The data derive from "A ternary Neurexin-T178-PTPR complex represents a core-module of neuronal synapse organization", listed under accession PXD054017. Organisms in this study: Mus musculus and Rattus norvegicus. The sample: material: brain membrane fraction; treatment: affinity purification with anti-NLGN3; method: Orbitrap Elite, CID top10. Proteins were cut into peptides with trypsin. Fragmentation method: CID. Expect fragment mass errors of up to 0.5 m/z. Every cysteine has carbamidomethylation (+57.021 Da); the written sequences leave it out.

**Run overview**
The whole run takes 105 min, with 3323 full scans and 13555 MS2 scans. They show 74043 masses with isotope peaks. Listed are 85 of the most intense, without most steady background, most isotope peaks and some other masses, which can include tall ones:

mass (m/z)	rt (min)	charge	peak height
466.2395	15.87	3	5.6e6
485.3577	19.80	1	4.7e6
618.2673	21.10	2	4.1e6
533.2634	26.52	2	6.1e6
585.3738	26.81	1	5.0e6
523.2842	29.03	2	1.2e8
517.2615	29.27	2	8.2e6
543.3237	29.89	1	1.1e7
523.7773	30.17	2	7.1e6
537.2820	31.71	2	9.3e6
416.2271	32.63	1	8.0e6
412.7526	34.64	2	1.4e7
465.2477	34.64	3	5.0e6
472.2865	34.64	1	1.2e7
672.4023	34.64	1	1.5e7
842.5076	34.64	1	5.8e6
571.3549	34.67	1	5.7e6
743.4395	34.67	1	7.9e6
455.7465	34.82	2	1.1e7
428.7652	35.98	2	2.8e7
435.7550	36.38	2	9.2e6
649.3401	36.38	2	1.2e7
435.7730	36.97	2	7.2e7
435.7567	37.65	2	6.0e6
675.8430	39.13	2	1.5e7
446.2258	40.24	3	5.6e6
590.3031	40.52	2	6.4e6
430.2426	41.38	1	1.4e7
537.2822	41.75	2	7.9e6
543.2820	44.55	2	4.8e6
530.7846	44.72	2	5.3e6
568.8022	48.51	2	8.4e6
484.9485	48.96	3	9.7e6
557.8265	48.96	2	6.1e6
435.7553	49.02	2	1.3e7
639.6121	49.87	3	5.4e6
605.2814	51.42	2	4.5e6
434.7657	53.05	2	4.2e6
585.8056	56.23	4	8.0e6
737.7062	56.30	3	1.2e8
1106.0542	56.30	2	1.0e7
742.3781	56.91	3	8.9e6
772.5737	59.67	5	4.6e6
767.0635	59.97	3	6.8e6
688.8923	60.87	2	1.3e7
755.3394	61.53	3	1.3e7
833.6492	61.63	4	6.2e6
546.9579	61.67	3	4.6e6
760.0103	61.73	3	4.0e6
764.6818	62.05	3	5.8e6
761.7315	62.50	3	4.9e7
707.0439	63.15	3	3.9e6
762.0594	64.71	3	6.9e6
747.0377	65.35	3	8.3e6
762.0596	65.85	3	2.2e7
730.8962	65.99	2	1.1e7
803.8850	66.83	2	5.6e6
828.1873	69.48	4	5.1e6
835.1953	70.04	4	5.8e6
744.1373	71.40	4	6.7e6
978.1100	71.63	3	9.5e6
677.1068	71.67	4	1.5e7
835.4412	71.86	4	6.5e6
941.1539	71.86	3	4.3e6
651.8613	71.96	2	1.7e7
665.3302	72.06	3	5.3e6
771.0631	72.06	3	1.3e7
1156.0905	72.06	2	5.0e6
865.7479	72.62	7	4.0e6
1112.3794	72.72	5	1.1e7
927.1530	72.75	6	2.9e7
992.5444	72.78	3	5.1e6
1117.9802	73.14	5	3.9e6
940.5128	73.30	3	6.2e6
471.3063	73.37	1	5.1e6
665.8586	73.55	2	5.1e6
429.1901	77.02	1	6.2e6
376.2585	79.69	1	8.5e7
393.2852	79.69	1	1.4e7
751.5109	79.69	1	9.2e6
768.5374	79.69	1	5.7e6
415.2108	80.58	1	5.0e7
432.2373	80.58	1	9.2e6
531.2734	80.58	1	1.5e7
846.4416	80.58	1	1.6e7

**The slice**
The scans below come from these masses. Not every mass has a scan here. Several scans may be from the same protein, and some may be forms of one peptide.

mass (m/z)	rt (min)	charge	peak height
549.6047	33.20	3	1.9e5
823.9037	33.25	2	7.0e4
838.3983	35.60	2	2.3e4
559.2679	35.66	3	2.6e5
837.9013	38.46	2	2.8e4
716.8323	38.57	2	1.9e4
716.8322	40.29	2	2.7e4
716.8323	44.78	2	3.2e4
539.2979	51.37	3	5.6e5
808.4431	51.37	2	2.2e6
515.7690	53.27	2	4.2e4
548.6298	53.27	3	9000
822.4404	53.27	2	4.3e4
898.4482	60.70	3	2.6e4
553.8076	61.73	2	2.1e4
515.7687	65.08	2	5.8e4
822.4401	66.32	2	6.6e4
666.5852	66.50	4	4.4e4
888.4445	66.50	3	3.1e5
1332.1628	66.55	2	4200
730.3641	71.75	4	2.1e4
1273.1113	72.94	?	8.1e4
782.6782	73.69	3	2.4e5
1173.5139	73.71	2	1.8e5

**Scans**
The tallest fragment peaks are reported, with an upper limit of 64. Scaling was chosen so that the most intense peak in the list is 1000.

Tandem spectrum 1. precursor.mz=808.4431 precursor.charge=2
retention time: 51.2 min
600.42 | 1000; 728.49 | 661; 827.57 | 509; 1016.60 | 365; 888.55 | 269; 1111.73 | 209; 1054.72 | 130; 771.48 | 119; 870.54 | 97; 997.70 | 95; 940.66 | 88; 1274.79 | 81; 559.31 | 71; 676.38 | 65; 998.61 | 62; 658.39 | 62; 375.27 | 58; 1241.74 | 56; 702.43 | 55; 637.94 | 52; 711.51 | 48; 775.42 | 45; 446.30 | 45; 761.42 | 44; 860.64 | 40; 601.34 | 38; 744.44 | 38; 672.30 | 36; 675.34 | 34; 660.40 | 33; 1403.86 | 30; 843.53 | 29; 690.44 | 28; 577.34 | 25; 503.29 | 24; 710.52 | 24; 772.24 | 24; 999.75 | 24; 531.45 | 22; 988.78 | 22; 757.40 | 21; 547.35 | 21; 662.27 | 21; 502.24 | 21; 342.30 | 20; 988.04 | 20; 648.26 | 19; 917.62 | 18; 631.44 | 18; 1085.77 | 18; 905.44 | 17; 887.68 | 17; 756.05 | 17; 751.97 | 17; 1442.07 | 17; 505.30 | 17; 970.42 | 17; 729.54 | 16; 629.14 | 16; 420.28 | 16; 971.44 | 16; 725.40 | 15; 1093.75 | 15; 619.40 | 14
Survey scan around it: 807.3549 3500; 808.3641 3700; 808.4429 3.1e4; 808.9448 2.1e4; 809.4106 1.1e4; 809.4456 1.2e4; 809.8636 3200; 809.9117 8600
Annotation:
- y3 +SLR, 375.27
- y4 +A, 446.30
- y5 +G, 503.29
- y6 +P, 600.42
- y7 +Q, 728.49
- y8 +V, 827.57
- y9 +L, 940.66
- y10 +G, 997.70
- y11 +G, 1054.72
- y12 +G, 1111.73
- y13 +Y, 1274.79
- y13^2, 637.94
- y14 +E, 1403.86
- y14^2, 702.43
- b3 +LVE, 342.30
- b4 +Y, 505.30
- b6 +GG, 619.40
- b7 +G, 676.38
- b9 +LV, 888.55
- b10 +Q, 1016.60
- b13 +PGA, 1241.74
- y7-H2O, 710.52
- y7-NH3, 711.51
- y12-H2O^2, 547.35
- b7-H2O, 658.39
- b8-H2O, 771.48
- b9-H2O, 870.54
- a8, 761.42
- a9, 860.64
- y7+i, 729.54
Top candidate: LVEYGGGLVQPGASLR
Certainty: very strong

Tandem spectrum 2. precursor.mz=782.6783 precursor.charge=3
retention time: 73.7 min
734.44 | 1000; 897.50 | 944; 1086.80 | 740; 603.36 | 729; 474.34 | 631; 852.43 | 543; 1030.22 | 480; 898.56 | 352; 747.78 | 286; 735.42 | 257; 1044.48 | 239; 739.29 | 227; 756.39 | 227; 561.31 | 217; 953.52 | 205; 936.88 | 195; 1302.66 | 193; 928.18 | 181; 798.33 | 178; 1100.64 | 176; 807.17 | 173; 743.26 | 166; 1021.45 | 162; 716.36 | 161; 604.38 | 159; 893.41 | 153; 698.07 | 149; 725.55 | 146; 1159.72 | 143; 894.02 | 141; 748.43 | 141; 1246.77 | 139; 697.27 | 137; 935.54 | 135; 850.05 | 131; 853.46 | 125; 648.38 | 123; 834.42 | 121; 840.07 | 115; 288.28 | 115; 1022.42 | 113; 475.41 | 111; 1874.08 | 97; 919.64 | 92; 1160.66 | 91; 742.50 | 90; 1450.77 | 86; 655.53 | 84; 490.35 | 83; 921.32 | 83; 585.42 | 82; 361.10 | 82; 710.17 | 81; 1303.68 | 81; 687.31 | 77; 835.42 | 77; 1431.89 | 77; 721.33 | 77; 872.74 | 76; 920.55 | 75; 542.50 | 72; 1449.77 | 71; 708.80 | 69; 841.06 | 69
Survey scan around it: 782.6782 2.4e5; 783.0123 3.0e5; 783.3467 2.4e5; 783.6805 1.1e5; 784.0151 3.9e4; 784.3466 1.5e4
Annotation:
- y2 +IR, 288.28
- y3 +W, 474.34
- y4 +E, 603.36
- y5 +M, 734.44
- y6 +Y, 897.50
- y7 +F, 1044.48
- y8 +D, 1159.72
- y10^2 +FS, 697.27
- y11^2 +T, 747.78
- y13^2 +GF, 850.05
- y14^2 +S, 893.41
- b3 +LSC, 361.10
- b4 +E, 490.35
- b5 +A, 561.31
- b6 +S, 648.38
- b8 +GF, 852.43
- b9 +T, 953.52
- b10 +F, 1100.64
- b12 +SD, 1302.66
- b13 +F, 1449.77
- b13^2, 725.55
- b14^2 +Y, 807.17
- b15^2 +M, 872.74
- b16^2 +E, 936.88
- b17^2 +W, 1030.22
- b18^2 +I, 1086.80
- b7-H2O, 687.31
- b8-H2O, 834.42
- b16-H2O^2, 928.18
- y4-H2O or b11-H2O^2, 585.42
- b13-H2O^2 or y5-H2O, 716.36
- y3+i, 475.41
- y4+i, 604.38
- y5+i, 735.42
- b8-H2O+i, 835.42
- b8+i, 853.46
- y6+i, 898.56
- y8+i, 1160.66
- b12+i, 1303.68
Top candidate: LSCEASGFTFSDFYMEWIR
Certainty: very strong

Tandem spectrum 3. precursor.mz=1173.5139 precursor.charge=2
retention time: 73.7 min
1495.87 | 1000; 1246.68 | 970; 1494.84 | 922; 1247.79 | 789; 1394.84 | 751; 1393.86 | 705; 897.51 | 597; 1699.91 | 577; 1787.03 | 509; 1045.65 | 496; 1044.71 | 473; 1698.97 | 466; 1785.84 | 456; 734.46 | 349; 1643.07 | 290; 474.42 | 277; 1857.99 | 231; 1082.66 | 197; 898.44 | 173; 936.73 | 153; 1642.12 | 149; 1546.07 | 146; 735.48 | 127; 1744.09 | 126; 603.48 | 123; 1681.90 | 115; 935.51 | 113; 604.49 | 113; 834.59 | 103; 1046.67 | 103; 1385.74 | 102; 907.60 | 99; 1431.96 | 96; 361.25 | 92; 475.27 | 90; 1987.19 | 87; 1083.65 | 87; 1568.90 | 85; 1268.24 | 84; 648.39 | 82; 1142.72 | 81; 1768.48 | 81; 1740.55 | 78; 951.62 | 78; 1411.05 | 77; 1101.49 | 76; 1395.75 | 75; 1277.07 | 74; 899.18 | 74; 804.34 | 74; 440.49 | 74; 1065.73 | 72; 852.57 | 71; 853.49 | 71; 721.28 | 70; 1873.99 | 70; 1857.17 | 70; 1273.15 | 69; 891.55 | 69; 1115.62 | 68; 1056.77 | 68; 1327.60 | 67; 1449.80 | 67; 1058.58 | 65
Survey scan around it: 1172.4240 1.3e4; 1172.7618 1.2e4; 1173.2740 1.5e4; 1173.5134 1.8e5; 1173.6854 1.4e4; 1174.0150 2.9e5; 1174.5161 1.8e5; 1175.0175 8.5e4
Same neutral mass as scan 2, at another charge and at about the same time. The peaks in common include scan 2's b6, b8, b13, y3, y4, y5, y6 and y7.
Annotation:
- y3 +WIR, 474.42
- y4 +E, 603.48
- y5 +M, 734.46
- y6 +Y, 897.51
- y7 +F, 1044.71
- y9 +SD, 1246.68
- y10 +F, 1393.86
- y11 +T, 1494.84
- y12 +F, 1642.12
- y13 +G, 1698.97
- y14 +S, 1785.84
- y15 +A, 1857.17
- b3 +LSC, 361.25
- b6 +EAS, 648.39
- b8 +GF, 852.57
- b13, 1449.80
- b15 +YM, 1744.09
- y8-NH3, 1142.72
- y13-NH3, 1681.90
- b8-H2O, 834.59
- b9-H2O, 935.51
- b10-H2O, 1082.66
- y3+i, 475.27
- y5+i, 735.48
- y6+i, 898.44
- b10-H2O+i, 1083.65
- y9+i, 1247.79
- y10+i, 1394.84
- y11+i, 1495.87
- y13+i, 1699.91
- y14+i, 1787.03
Top candidate: LSCEASGFTFSDFYMEWIR
Certainty: very strong

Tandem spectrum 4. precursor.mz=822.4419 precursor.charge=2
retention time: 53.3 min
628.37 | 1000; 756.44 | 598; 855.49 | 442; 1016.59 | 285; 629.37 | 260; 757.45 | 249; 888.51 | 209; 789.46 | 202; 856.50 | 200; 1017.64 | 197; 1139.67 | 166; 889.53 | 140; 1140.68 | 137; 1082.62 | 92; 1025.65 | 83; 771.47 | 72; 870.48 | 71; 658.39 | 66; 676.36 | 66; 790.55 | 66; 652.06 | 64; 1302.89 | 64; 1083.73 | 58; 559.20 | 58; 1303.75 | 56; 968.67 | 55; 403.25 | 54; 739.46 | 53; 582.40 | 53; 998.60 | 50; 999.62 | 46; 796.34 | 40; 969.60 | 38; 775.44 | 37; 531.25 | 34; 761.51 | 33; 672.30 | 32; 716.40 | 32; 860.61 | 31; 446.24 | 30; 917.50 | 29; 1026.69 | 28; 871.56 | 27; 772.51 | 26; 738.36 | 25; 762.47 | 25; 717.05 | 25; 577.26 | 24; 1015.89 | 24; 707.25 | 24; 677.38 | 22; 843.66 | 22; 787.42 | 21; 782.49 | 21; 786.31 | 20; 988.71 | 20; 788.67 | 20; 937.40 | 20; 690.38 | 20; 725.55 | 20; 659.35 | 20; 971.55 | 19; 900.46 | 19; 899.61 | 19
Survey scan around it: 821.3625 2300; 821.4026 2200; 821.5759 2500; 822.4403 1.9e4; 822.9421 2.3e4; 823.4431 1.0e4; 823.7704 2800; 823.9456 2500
Against scan 1, the neutral mass is about 28.00 Da heavier. Shared peaks include scan 1's b7, b9 and b10. Moved by the same mass: scan 1's y3 to 403.25, y5 to 531.25, y6 to 628.37, y7 to 756.44, y8 to 855.49.
Annotation:
- y3 +S[Formyl]LR, 403.25
- y5 +GA, 531.25
- y6 +P, 628.37
- y7 +Q, 756.44
- y8 +V, 855.49
- y9 +L, 968.67
- y10 +G, 1025.65
- y11 +G, 1082.62
- y12 +G, 1139.67
- y14^2 +EY, 716.40
- b7, 676.36
- b8 +L, 789.46
- b9 +V, 888.51
- b10 +Q, 1016.59
- y7-H2O, 738.36
- y7-NH3, 739.46
- b7-H2O, 658.39
- b8-H2O, 771.47
- b9-H2O, 870.48
- b10-H2O, 998.60
- y6+i, 629.37
- b7+i, 677.38
- y7+i, 757.45
- b8-H2O+i, 772.51
- b8+i, 790.55
- y8+i, 856.50
- b9-H2O+i, 871.56
- b9+i, 889.53
- y9+i, 969.60
- b10+i, 1017.64
- y10+i, 1026.69
- y11+i, 1083.73
- y12+i, 1140.68
Top candidate: LVEYGGGLVQPGAS[Formyl]LR
Certainty: strong

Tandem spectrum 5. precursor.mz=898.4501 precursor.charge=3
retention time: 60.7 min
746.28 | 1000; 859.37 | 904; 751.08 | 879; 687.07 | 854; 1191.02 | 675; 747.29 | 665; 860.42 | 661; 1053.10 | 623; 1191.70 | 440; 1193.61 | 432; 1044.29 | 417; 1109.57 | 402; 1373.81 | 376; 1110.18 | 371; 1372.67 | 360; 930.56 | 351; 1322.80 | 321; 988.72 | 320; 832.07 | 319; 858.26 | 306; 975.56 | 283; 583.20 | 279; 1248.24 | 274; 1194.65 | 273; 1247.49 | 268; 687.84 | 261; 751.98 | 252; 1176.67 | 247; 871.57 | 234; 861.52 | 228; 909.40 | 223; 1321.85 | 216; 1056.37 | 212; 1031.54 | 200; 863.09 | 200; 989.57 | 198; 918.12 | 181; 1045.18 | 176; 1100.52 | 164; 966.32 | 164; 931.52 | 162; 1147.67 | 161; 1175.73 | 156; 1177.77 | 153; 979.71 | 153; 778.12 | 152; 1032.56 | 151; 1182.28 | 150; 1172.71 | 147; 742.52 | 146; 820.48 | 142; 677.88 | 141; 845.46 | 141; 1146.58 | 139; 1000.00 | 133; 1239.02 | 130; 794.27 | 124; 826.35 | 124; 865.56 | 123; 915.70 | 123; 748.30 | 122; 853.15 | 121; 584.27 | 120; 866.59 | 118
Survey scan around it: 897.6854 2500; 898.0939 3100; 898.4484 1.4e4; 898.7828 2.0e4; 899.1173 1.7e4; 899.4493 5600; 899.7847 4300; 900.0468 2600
Annotation:
- y4, 583.20
- y5 +Y, 746.28
- y6 +I, 859.37
- y7 +A, 930.56
- y8 +T, 1031.54
- y9 +D, 1146.58
- y11 +PE, 1372.67
- y11^2, 687.07
- y12^2 +K, 751.08
- y14^2 +TL, 858.26
- y16^2 +M[Oxidation]N, 988.72
- y19^2 +YLQ, 1191.02
- b7, 865.56
- b10 +NTL, 1193.61
- b14^2, 832.07
- b16^2 +TA, 918.12
- y4+i, 584.27
- y7+i, 931.52
- y8+i, 1032.56
- b10+i, 1194.65
- y11+i, 1373.81
Top candidate: SILYLQM[Oxidation]NTLKPEDTAIYYCAR[Methyl]
Certainty: strong

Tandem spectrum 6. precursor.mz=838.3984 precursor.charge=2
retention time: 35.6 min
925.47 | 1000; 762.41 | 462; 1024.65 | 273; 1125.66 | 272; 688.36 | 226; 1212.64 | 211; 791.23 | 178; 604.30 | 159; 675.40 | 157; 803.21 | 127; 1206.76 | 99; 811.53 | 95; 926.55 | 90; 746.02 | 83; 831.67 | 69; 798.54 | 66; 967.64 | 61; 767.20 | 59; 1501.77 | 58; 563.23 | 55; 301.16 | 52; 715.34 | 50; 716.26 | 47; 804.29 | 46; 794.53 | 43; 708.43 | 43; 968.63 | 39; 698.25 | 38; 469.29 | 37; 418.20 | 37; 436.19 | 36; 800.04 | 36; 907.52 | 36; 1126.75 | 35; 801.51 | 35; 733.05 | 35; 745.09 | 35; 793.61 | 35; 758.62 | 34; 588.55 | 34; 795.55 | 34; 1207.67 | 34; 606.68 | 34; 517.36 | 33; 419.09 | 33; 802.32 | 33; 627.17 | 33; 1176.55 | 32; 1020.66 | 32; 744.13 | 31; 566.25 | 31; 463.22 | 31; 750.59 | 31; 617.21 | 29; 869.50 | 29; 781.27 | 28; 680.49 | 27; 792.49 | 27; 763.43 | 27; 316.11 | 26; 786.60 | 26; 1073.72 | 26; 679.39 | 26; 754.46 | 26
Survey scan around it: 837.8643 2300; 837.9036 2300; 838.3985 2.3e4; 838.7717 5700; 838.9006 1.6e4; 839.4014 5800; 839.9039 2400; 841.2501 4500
Annotation:
- y3 +KDR, 418.20
- y4 +V, 517.36
- y5 +S, 604.30
- y6 +A, 675.40
- y7 +S, 762.41
- y8 +Y, 925.47
- y8^2, 463.22
- y9 +V, 1024.65
- y10 +T, 1125.66
- y11 +S, 1212.64
- y12^2 +Y, 688.36
- y13^2 +D, 746.02
- y14^2 +N, 803.21
- b3 +AND, 301.16
- b14, 1501.77
- y8-H2O, 907.52
- a4, 436.19
- y7+i, 763.43
- y8+i, 926.55
- y10+i, 1126.75
Top candidate: ANDYSTVYSASVKDR
Certainty: very strong

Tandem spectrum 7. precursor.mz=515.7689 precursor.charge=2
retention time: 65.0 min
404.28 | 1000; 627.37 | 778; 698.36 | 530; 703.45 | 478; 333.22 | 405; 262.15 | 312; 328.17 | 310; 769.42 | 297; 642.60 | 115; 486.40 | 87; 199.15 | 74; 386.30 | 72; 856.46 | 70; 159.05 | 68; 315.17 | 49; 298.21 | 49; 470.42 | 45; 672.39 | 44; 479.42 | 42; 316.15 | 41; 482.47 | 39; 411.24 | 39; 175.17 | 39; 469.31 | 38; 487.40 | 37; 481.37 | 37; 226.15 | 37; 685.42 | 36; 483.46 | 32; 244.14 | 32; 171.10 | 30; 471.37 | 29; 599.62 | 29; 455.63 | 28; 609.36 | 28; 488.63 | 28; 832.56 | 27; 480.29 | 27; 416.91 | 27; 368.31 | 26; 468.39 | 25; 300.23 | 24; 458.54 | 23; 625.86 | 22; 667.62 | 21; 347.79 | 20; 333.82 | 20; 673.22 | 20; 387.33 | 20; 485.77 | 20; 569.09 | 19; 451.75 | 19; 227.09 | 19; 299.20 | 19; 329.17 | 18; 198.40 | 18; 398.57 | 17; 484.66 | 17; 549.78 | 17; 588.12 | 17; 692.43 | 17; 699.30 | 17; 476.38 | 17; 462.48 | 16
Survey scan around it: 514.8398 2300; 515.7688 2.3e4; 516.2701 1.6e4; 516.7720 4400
Annotation:
- y1 +R, 175.17
- y2 +S, 262.15
- y3 +A, 333.22
- y4 +A, 404.28
- y6 +WI, 703.45
- y7 +E, 832.56
- b2 +[Formyl]-GL, 199.15
- b3 +E, 328.17
- b5 +WI, 627.37
- b6 +A, 698.36
- b7 +A, 769.42
- b8 +S, 856.46
- y2-H2O, 244.14
- y3-H2O, 315.17
- y4-H2O, 386.30
- y6-H2O, 685.42
- b5-H2O, 609.36
- a2, 171.10
- a3, 300.23
- a4, 486.40
- imm W, 159.05
- b6+i, 699.30
Top candidate: [Formyl]-GLEWIAASR
Certainty: strong

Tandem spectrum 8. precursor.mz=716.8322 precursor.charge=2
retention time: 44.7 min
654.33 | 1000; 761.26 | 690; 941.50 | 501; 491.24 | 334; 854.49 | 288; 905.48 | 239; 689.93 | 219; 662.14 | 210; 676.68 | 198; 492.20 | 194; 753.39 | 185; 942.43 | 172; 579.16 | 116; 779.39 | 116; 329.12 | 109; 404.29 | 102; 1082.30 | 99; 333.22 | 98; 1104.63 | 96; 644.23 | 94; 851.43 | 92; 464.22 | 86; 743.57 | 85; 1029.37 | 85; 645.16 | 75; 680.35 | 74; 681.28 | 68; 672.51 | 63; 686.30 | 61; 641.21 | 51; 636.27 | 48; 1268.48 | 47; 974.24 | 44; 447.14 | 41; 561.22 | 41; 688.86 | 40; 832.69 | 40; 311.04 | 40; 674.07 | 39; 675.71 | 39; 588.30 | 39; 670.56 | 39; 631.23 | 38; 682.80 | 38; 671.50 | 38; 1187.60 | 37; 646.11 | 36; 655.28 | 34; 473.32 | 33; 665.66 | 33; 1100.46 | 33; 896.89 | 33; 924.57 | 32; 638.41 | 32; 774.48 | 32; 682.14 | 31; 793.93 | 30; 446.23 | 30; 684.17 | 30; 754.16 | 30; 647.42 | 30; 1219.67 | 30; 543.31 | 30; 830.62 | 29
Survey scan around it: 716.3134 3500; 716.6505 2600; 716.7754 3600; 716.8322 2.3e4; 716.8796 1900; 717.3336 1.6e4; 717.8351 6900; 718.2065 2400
Annotation:
- y3 +SVK, 333.22
- y4 +A, 404.29
- y5 +S, 491.24
- y6 +Y, 654.33
- y7 +V, 753.39
- y8 +T, 854.49
- y9 +S, 941.50
- y10 +Y, 1104.63
- y11 +D, 1219.67
- b3 +[Formyl]-AND, 329.12
- b4 +Y, 492.20
- b5 +S, 579.16
- b6 +T, 680.35
- b7 +V, 779.39
- b8 +Y, 942.43
- b9 +S, 1029.37
- b10 +A, 1100.46
- b11 +S, 1187.60
- y5-H2O, 473.32
- y6-H2O, 636.27
- b3-H2O, 311.04
- b5-H2O, 561.22
- b7-H2O, 761.26
- b12-H2O, 1268.48
- a4, 464.22
- y6+i, 655.28
Top candidate: [Formyl]-ANDYSTVYSASVK
Certainty: strong

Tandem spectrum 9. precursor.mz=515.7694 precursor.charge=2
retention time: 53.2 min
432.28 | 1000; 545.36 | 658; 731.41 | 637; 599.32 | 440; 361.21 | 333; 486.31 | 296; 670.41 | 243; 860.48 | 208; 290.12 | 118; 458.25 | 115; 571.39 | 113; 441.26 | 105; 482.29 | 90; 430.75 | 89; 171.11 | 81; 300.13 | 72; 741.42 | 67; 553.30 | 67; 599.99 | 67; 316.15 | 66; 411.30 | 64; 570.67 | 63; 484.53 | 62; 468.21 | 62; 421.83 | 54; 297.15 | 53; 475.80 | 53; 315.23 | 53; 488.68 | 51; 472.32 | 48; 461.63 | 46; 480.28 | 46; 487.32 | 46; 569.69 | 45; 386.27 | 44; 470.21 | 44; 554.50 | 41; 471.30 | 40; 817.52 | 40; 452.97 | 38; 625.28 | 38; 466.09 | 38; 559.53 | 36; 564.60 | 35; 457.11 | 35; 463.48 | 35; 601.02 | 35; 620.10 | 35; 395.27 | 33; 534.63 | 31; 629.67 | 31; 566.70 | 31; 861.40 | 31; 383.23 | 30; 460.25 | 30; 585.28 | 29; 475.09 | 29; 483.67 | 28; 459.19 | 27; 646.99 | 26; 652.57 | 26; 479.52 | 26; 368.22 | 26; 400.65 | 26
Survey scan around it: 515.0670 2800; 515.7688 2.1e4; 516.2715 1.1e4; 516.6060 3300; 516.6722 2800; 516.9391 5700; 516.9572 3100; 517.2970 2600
Annotation:
- y2 +S[Formyl]R, 290.12
- y3 +A, 361.21
- y4 +A, 432.28
- y5 +I, 545.36
- y6 +W, 731.41
- y7 +E, 860.48
- y7^2, 430.75
- b2 +GL, 171.11
- b3 +E, 300.13
- b4 +W, 486.31
- b5 +I, 599.32
- b6 +A, 670.41
- b7 +A, 741.42
- b4-H2O, 468.21
- a4, 458.25
- a5, 571.39
- y7+i, 861.40
Top candidate: GLEWIAAS[Formyl]R
Certainty: strong

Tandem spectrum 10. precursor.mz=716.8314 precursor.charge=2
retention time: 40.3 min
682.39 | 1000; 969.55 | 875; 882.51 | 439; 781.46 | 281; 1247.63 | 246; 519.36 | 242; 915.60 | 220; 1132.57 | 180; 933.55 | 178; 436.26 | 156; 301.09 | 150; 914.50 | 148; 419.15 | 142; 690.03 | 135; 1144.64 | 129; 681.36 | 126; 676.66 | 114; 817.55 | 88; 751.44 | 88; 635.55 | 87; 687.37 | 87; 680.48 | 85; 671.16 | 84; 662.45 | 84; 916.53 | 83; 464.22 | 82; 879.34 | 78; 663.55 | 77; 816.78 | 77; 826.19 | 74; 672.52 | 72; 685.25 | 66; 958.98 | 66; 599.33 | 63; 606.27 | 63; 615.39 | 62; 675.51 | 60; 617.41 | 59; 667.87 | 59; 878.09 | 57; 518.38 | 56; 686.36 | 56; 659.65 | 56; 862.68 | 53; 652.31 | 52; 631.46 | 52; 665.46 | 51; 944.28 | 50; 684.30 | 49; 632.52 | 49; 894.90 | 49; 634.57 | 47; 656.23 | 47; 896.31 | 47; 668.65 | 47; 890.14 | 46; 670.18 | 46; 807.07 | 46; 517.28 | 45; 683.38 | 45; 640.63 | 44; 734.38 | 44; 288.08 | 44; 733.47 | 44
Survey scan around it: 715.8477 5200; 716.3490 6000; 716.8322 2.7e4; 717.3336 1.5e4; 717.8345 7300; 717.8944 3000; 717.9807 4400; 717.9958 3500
Annotation:
- y5, 519.36
- y6 +Y, 682.39
- y7 +V, 781.46
- y8 +T, 882.51
- y9 +S, 969.55
- y10 +Y, 1132.57
- y11 +D, 1247.63
- y12^2 +N, 681.36
- b3 +AND, 301.09
- b4 +Y, 464.22
- b6 +ST, 652.31
- b7 +V, 751.44
- b8 +Y, 914.50
- y6-NH3, 665.46
- b7-H2O, 733.47
- b7-NH3, 734.38
- a4, 436.26
- y6+i, 683.38
Top candidate: ANDYSTVYSAS[Formyl]VK
Certainty: weak
Next best: ANDYSTVYS[Formyl]ASVK (weak)
Same sequence; the site is what is uncertain.

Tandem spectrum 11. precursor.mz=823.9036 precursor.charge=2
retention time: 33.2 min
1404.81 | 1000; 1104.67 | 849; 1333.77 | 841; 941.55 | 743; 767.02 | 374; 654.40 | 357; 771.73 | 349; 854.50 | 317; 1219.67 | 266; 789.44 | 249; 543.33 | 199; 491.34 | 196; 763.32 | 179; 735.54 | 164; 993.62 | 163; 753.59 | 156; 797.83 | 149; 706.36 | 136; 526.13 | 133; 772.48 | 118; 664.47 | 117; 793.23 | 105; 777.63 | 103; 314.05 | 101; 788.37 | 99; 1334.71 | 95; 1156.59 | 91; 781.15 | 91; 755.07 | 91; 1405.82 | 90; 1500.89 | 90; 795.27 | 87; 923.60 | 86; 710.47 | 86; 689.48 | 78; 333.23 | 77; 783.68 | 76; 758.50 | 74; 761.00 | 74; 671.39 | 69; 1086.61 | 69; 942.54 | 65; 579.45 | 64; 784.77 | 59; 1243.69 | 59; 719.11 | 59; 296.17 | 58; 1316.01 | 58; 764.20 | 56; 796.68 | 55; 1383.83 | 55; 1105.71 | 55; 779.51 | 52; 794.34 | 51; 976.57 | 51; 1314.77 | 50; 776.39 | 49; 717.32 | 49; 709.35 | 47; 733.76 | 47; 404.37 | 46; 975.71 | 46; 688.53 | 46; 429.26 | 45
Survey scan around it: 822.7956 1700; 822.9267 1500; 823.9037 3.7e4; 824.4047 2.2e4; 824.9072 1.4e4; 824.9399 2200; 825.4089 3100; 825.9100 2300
Against scan 8, the neutral mass is about 214.14 Da heavier. The peaks in common include scan 8's y4, y5, y6, y7, y8, y9, y10 and y11. Moved by the same mass: scan 8's b3 to 543.33 (b5 here), b4 to 706.36 (b6 here), b7 to 993.62 (b9 here), b8 to 1156.59 (b10 here), b9 to 1243.69 (b11 here).
Annotation:
- y3 +SVK, 333.23
- y4 +A, 404.37
- y5 +S, 491.34
- y6 +Y, 654.40
- y7 +V, 753.59
- y8 +T, 854.50
- y9 +S, 941.55
- y10 +Y, 1104.67
- y11 +D, 1219.67
- y12 +N, 1333.77
- y13 +A, 1404.81
- y14^2 +K, 767.02
- b5, 543.33
- b6 +Y, 706.36
- b9 +STV, 993.62
- b10 +Y, 1156.59
- b11 +S, 1243.69
- b12 +A, 1314.77
- b14 +SV, 1500.89
- y7-H2O, 735.54
- y9-H2O, 923.60
- y10-H2O, 1086.61
- b3-H2O, 296.17
- b6-NH3, 689.48
- b7-NH3, 776.39
- b9-NH3, 976.57
- y9+i, 942.54
- y10+i, 1105.71
- y12+i, 1334.71
- y13+i, 1405.82
Top candidate: NKANDYSTVYSASVK
Certainty: very strong

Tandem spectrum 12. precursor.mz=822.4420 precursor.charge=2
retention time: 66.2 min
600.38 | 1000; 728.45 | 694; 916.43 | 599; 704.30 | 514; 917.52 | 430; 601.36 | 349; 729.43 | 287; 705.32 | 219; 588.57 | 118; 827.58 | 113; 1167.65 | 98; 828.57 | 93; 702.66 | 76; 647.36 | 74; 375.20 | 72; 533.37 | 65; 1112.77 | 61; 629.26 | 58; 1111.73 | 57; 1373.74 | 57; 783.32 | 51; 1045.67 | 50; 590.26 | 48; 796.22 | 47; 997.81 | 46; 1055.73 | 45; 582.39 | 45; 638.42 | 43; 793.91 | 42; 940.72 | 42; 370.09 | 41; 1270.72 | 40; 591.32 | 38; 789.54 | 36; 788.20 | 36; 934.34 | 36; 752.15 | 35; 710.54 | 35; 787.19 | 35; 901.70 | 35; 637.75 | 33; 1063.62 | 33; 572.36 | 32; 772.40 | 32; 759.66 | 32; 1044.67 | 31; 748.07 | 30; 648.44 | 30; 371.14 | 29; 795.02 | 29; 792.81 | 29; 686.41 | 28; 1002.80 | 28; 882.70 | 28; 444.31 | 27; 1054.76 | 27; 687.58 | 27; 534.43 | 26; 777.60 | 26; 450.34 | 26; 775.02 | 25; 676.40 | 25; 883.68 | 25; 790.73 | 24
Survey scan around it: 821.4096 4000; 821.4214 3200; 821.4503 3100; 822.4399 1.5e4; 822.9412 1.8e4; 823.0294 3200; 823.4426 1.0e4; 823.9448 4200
Relative to scan 1, this peptide measures about 28.00 Da heavier. The peaks in common include that scan's y3, y6, y7, y8, y9, y11 and y12. Shifted by that mass: scan 1's b3 to 370.09, b4 to 533.37, b6 to 647.36, b7 to 704.30, b9 to 916.43.
Annotation:
- y3 +SLR, 375.20
- y6 +PGA, 600.38
- y7 +Q, 728.45
- y8 +V, 827.58
- y9 +L, 940.72
- y11 +GG, 1054.76
- y12 +G, 1111.73
- b3 +[Formyl]-LVE, 370.09
- b4 +Y, 533.37
- b5 +G, 590.26
- b6 +G, 647.36
- b7 +G, 704.30
- b9 +LV, 916.43
- b10 +Q, 1044.67
- y6-H2O, 582.39
- b5-H2O, 572.36
- b6-H2O, 629.26
- b7-H2O, 686.41
- a7, 676.40
- b4+i, 534.43
- y6+i, 601.36
- b6+i, 648.44
- b7+i, 705.32
- y7+i, 729.43
- b9+i, 917.52
Top candidate: [Formyl]-LVEYGGGLVQPGASLR
Certainty: strong

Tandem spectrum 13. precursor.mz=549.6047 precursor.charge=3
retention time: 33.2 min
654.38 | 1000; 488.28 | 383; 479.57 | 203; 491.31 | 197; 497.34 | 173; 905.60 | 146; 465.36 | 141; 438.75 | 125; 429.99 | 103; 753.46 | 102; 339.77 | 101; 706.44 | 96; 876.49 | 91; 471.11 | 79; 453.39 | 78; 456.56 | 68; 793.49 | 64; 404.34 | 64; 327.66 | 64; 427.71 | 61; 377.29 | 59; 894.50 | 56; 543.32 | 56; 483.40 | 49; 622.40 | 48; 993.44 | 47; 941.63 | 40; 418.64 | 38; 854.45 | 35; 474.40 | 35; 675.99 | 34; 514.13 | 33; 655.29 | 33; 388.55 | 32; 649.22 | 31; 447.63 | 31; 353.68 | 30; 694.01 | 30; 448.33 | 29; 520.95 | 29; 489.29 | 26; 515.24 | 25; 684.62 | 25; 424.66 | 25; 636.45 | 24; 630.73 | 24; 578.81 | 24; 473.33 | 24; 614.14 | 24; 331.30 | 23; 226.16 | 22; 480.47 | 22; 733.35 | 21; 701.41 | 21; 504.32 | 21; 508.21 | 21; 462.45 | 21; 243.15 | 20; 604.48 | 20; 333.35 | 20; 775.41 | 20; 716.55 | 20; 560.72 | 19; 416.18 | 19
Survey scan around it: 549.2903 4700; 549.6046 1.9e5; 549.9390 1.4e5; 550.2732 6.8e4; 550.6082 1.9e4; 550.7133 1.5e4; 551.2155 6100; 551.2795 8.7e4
Same neutral mass as scan 11, in a different charge state and at about the same time. Recurring here: that scan's b9, y3, y4, y5, y6, y7, y8 and y9.
Annotation:
- y3 +SVK, 333.35
- y4 +A, 404.34
- y5 +S, 491.31
- y6 +Y, 654.38
- y7 +V, 753.46
- y7^2, 377.29
- y8 +T, 854.45
- y9 +S, 941.63
- b2 +NK, 243.15
- b5 +AND, 543.32
- b6 +Y, 706.44
- b7 +S, 793.49
- b8 +T, 894.50
- b9 +V, 993.44
- b9^2, 497.34
- b10^2 +Y, 578.81
- b11^2 +S, 622.40
- b13^2 +AS, 701.41
- y5-H2O, 473.33
- y6-H2O, 636.45
- b2-NH3, 226.16
- b7-H2O, 775.41
- b8-H2O, 876.49
- b8-H2O^2, 438.75
- b9-H2O^2, 488.28
- y6+i, 655.29
Top candidate: NKANDYSTVYSASVK
Certainty: very strong

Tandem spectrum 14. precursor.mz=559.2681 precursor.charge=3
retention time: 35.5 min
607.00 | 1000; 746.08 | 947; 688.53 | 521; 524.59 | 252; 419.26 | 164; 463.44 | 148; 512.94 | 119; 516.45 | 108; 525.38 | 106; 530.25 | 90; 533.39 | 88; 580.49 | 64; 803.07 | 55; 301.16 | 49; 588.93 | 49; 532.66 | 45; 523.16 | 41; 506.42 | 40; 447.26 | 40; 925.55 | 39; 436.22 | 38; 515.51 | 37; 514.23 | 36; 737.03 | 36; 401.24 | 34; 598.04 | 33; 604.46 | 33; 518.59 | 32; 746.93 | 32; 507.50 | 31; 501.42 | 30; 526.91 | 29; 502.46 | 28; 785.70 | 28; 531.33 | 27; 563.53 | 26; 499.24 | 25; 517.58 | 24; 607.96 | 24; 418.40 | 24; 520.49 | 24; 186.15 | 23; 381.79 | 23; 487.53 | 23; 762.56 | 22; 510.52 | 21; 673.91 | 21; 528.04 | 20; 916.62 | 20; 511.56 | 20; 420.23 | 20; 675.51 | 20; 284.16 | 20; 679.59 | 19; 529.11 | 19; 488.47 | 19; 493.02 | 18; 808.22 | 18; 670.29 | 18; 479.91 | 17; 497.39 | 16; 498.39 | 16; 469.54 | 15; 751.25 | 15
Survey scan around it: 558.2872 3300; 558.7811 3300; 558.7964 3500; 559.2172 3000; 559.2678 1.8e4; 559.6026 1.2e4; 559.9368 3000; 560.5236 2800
The same neutral mass as scan 6, at another charge and at about the same time. The peaks in common include that scan's y3, y5, y7, y8, y8^2, y12^2, y13^2 and y14^2.
Annotation:
- y3 +KDR, 418.40
- y5 +SV, 604.46
- y7 +SA, 762.56
- y7^2, 381.79
- y8 +Y, 925.55
- y8^2, 463.44
- y9^2 +V, 512.94
- y10^2 +T, 563.53
- y11^2 +S, 607.00
- y12^2 +Y, 688.53
- y13^2 +D, 746.08
- y14^2 +N, 803.07
- b2 +AN, 186.15
- b3 +D, 301.16
- y3-NH3, 401.24
- b5-H2O, 533.39
Top candidate: ANDYSTVYSASVKDR
Certainty: very strong

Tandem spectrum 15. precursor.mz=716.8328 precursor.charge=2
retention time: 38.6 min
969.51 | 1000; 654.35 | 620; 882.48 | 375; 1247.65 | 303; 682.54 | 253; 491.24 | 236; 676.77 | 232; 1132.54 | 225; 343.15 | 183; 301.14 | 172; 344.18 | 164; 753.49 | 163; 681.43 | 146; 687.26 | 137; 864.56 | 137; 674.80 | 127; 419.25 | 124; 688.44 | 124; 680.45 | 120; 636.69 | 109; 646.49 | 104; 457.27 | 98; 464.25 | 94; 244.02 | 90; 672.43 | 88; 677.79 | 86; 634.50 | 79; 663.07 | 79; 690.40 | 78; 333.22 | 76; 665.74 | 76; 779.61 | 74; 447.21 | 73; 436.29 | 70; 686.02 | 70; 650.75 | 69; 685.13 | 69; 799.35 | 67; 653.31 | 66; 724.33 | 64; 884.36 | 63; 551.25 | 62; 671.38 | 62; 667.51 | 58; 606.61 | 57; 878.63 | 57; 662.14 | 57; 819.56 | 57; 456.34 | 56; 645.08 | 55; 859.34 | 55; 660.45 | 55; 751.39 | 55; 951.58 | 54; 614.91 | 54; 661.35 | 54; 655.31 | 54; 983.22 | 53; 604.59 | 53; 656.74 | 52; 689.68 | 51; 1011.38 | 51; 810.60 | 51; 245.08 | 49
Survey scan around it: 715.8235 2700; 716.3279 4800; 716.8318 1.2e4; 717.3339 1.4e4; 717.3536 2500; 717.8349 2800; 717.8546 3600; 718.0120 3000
The same precursor as scan 8, but 6 min earlier. A modification may sit on another residue here, which would move the fragments between the two sites. Recurring here: that scan's y3, y5, y6 and y7.
Annotation:
- y3 +SVK, 333.22
- y5 +SA, 491.24
- y6 +Y, 654.35
- y7 +V, 753.49
- y8 +T[Formyl], 882.48
- y9 +S, 969.51
- y10 +Y, 1132.54
- y11 +D, 1247.65
- y12^2 +N, 681.43
- b3 +AND, 301.14
- b4 +Y, 464.25
- b5 +S, 551.25
- y8-H2O, 864.56
- y9-H2O, 951.58
- y12-H2O^2, 672.43
- b4-NH3, 447.21
- b9-H2O, 1011.38
- a4, 436.29
- a7, 751.39
- y6+i, 655.31
Top candidate: ANDYST[Formyl]VYSASVK
Certainty: strong

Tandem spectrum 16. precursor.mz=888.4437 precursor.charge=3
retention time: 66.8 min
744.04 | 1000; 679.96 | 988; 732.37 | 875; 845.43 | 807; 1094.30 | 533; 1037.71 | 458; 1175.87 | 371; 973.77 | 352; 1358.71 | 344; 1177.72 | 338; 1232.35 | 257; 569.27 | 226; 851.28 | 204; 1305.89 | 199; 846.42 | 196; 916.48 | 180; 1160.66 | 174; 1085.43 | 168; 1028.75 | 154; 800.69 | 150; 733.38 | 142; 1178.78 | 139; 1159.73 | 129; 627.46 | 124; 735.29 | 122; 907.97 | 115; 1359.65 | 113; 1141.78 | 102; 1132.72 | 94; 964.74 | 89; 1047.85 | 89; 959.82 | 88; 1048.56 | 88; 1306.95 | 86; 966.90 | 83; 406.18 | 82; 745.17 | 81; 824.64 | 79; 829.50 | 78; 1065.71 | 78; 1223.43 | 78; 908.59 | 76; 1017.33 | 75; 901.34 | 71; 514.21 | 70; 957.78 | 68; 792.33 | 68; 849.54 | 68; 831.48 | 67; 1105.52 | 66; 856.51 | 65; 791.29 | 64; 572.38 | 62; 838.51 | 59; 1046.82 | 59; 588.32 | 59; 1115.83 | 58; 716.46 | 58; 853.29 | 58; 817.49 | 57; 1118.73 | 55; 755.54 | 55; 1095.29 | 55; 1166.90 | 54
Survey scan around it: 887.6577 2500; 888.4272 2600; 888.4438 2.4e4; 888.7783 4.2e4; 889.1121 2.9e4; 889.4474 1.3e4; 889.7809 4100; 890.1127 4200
Annotation:
- y3 +CAR, 406.18
- y4 +Y, 569.27
- y5 +Y, 732.37
- y6 +I, 845.43
- y7 +A, 916.48
- y11, 1358.71
- y11^2, 679.96
- y12^2 +K, 744.04
- y13^2 +L, 800.69
- y14^2 +T, 851.28
- y15^2 +N, 907.97
- y16^2 +M, 973.77
- y17^2 +Q, 1037.71
- y18^2 +L, 1094.30
- y19^2 +Y, 1175.87
- y20^2 +L, 1232.35
- b7, 849.54
- b10 +NTL, 1177.72
- b11 +K, 1305.89
- b17^2, 966.90
- y16-H2O^2, 964.74
- y17-H2O^2, 1028.75
- b5-H2O, 572.38
- b7-H2O, 831.48
- b10-H2O, 1159.73
- b10-NH3, 1160.66
- y5+i, 733.38
- y6+i, 846.42
- b10+i, 1178.78
- b11+i, 1306.95
- y11+i, 1359.65
Top candidate: SILYLQMNTLKPEDTAIYYCAR
Certainty: very strong

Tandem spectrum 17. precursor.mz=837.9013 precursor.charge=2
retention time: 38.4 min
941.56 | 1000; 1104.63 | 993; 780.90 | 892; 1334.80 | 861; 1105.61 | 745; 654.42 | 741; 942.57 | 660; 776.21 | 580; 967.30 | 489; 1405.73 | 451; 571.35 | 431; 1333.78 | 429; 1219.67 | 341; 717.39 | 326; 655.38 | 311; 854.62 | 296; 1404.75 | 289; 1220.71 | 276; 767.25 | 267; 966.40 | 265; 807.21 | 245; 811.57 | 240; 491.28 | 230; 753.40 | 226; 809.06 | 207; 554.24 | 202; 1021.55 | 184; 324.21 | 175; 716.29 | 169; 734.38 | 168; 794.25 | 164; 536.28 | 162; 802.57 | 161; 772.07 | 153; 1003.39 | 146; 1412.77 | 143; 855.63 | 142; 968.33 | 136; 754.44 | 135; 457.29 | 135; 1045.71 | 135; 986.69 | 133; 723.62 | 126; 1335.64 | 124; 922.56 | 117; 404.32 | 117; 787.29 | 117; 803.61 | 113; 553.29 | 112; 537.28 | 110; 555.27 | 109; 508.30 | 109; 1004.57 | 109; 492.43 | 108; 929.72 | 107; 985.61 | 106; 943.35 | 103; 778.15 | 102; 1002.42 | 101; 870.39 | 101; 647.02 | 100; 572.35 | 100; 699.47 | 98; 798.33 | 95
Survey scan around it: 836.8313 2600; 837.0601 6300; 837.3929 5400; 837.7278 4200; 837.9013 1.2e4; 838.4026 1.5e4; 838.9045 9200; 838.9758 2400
Compared with scan 11, the neutral mass is about 28.00 Da heavier. Shared peaks include scan 11's y6, y7, y8, y9, y10, y11, y12 and y13. Shifted by that mass, divided by the ion's charge: that scan's b5 to 571.35, b6 to 734.38, b9 to 1021.55, y14^2 to 780.90.
Annotation:
- y4, 404.32
- y5 +S, 491.28
- y6 +Y, 654.42
- y7 +V, 753.40
- y8 +T, 854.62
- y9 +S, 941.56
- y10 +Y, 1104.63
- y11 +D, 1219.67
- y12 +N, 1333.78
- y13 +A, 1404.75
- y14^2 +K[Formyl], 780.90
- b5, 571.35
- b6 +Y, 734.38
- b8 +ST, 922.56
- b9 +V, 1021.55
- b3-H2O, 324.21
- b5-H2O, 553.29
- b5-NH3, 554.24
- b6-H2O, 716.29
- b6-NH3, 717.39
- b5+i, 572.35
- y6+i, 655.38
- y7+i, 754.44
- y8+i, 855.63
- y9+i, 942.57
- y10+i, 1105.61
- y11+i, 1220.71
Top candidate: NK[Formyl]ANDYSTVYSASVK
Certainty: moderate
Next best: [Formyl]-NKANDYSTVYSASVK (very weak)
Same sequence; the site is what is uncertain.

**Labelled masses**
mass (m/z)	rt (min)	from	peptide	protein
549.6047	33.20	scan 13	NKANDYSTVYSASVK	Ig-like domain-containing protein (A0A8I6A7R6)
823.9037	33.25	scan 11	NKANDYSTVYSASVK	Ig-like domain-containing protein (A0A8I6A7R6)
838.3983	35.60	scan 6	ANDYSTVYSASVKDR	Ig-like domain-containing protein (A0A8I6A7R6)
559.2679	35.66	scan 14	ANDYSTVYSASVKDR	Ig-like domain-containing protein (A0A8I6A7R6)
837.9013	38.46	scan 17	NK[Formyl]ANDYSTVYSASVK (site uncertain)	Ig-like domain-containing protein (A0A8I6A7R6)
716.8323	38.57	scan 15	ANDYST[Formyl]VYSASVK	Ig-like domain-containing protein (A0A8I6A7R6)
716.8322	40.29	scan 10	ANDYSTVYSAS[Formyl]VK (site uncertain)	Ig-like domain-containing protein (A0A8I6A7R6)
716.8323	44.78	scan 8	[Formyl]-ANDYSTVYSASVK	Ig-like domain-containing protein (A0A8I6A7R6)
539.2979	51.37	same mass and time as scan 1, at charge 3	LVEYGGGLVQPGASLR	Ig-like domain-containing protein (A0A8I6A7R6)
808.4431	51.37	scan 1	LVEYGGGLVQPGASLR	Ig-like domain-containing protein (A0A8I6A7R6)
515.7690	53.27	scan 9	GLEWIAAS[Formyl]R	Ig-like domain-containing protein (A0A8I6A7R6)
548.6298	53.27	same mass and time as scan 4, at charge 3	LVEYGGGLVQPGAS[Formyl]LR	Ig-like domain-containing protein (A0A8I6A7R6)
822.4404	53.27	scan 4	LVEYGGGLVQPGAS[Formyl]LR	Ig-like domain-containing protein (A0A8I6A7R6)
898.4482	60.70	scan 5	SILYLQM[Oxidation]NTLKPEDTAIYYCAR[Methyl]	Ig-like domain-containing protein (A0A8I6A7R6)
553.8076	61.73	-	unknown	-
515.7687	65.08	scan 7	[Formyl]-GLEWIAASR	Ig-like domain-containing protein (A0A8I6A7R6)
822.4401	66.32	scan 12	[Formyl]-LVEYGGGLVQPGASLR	Ig-like domain-containing protein (A0A8I6A7R6)
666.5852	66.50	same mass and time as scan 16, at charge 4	SILYLQMNTLKPEDTAIYYCAR	Ig-like domain-containing protein (A0A8I6A7R6)
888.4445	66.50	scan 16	SILYLQMNTLKPEDTAIYYCAR	Ig-like domain-containing protein (A0A8I6A7R6)
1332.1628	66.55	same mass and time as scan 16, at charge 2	SILYLQMNTLKPEDTAIYYCAR	Ig-like domain-containing protein (A0A8I6A7R6)
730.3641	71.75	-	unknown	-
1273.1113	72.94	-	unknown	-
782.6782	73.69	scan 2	LSCEASGFTFSDFYMEWIR	Ig-like domain-containing protein (A0A8I6A7R6)
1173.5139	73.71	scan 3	LSCEASGFTFSDFYMEWIR	Ig-like domain-containing protein (A0A8I6A7R6)

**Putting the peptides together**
- Scans 1, 2, 3, 4, 5, 6, 7, 8, 9, 10, 11, 12, 13, 14, 15, 16 and 17: 7 peptides of Ig-like domain-containing protein (ENSRNOG00000065040, A0A8I6A7R6, Rattus norvegicus). These scans cover residues 23-57, 63-88 and 98-119 of its 199 residues.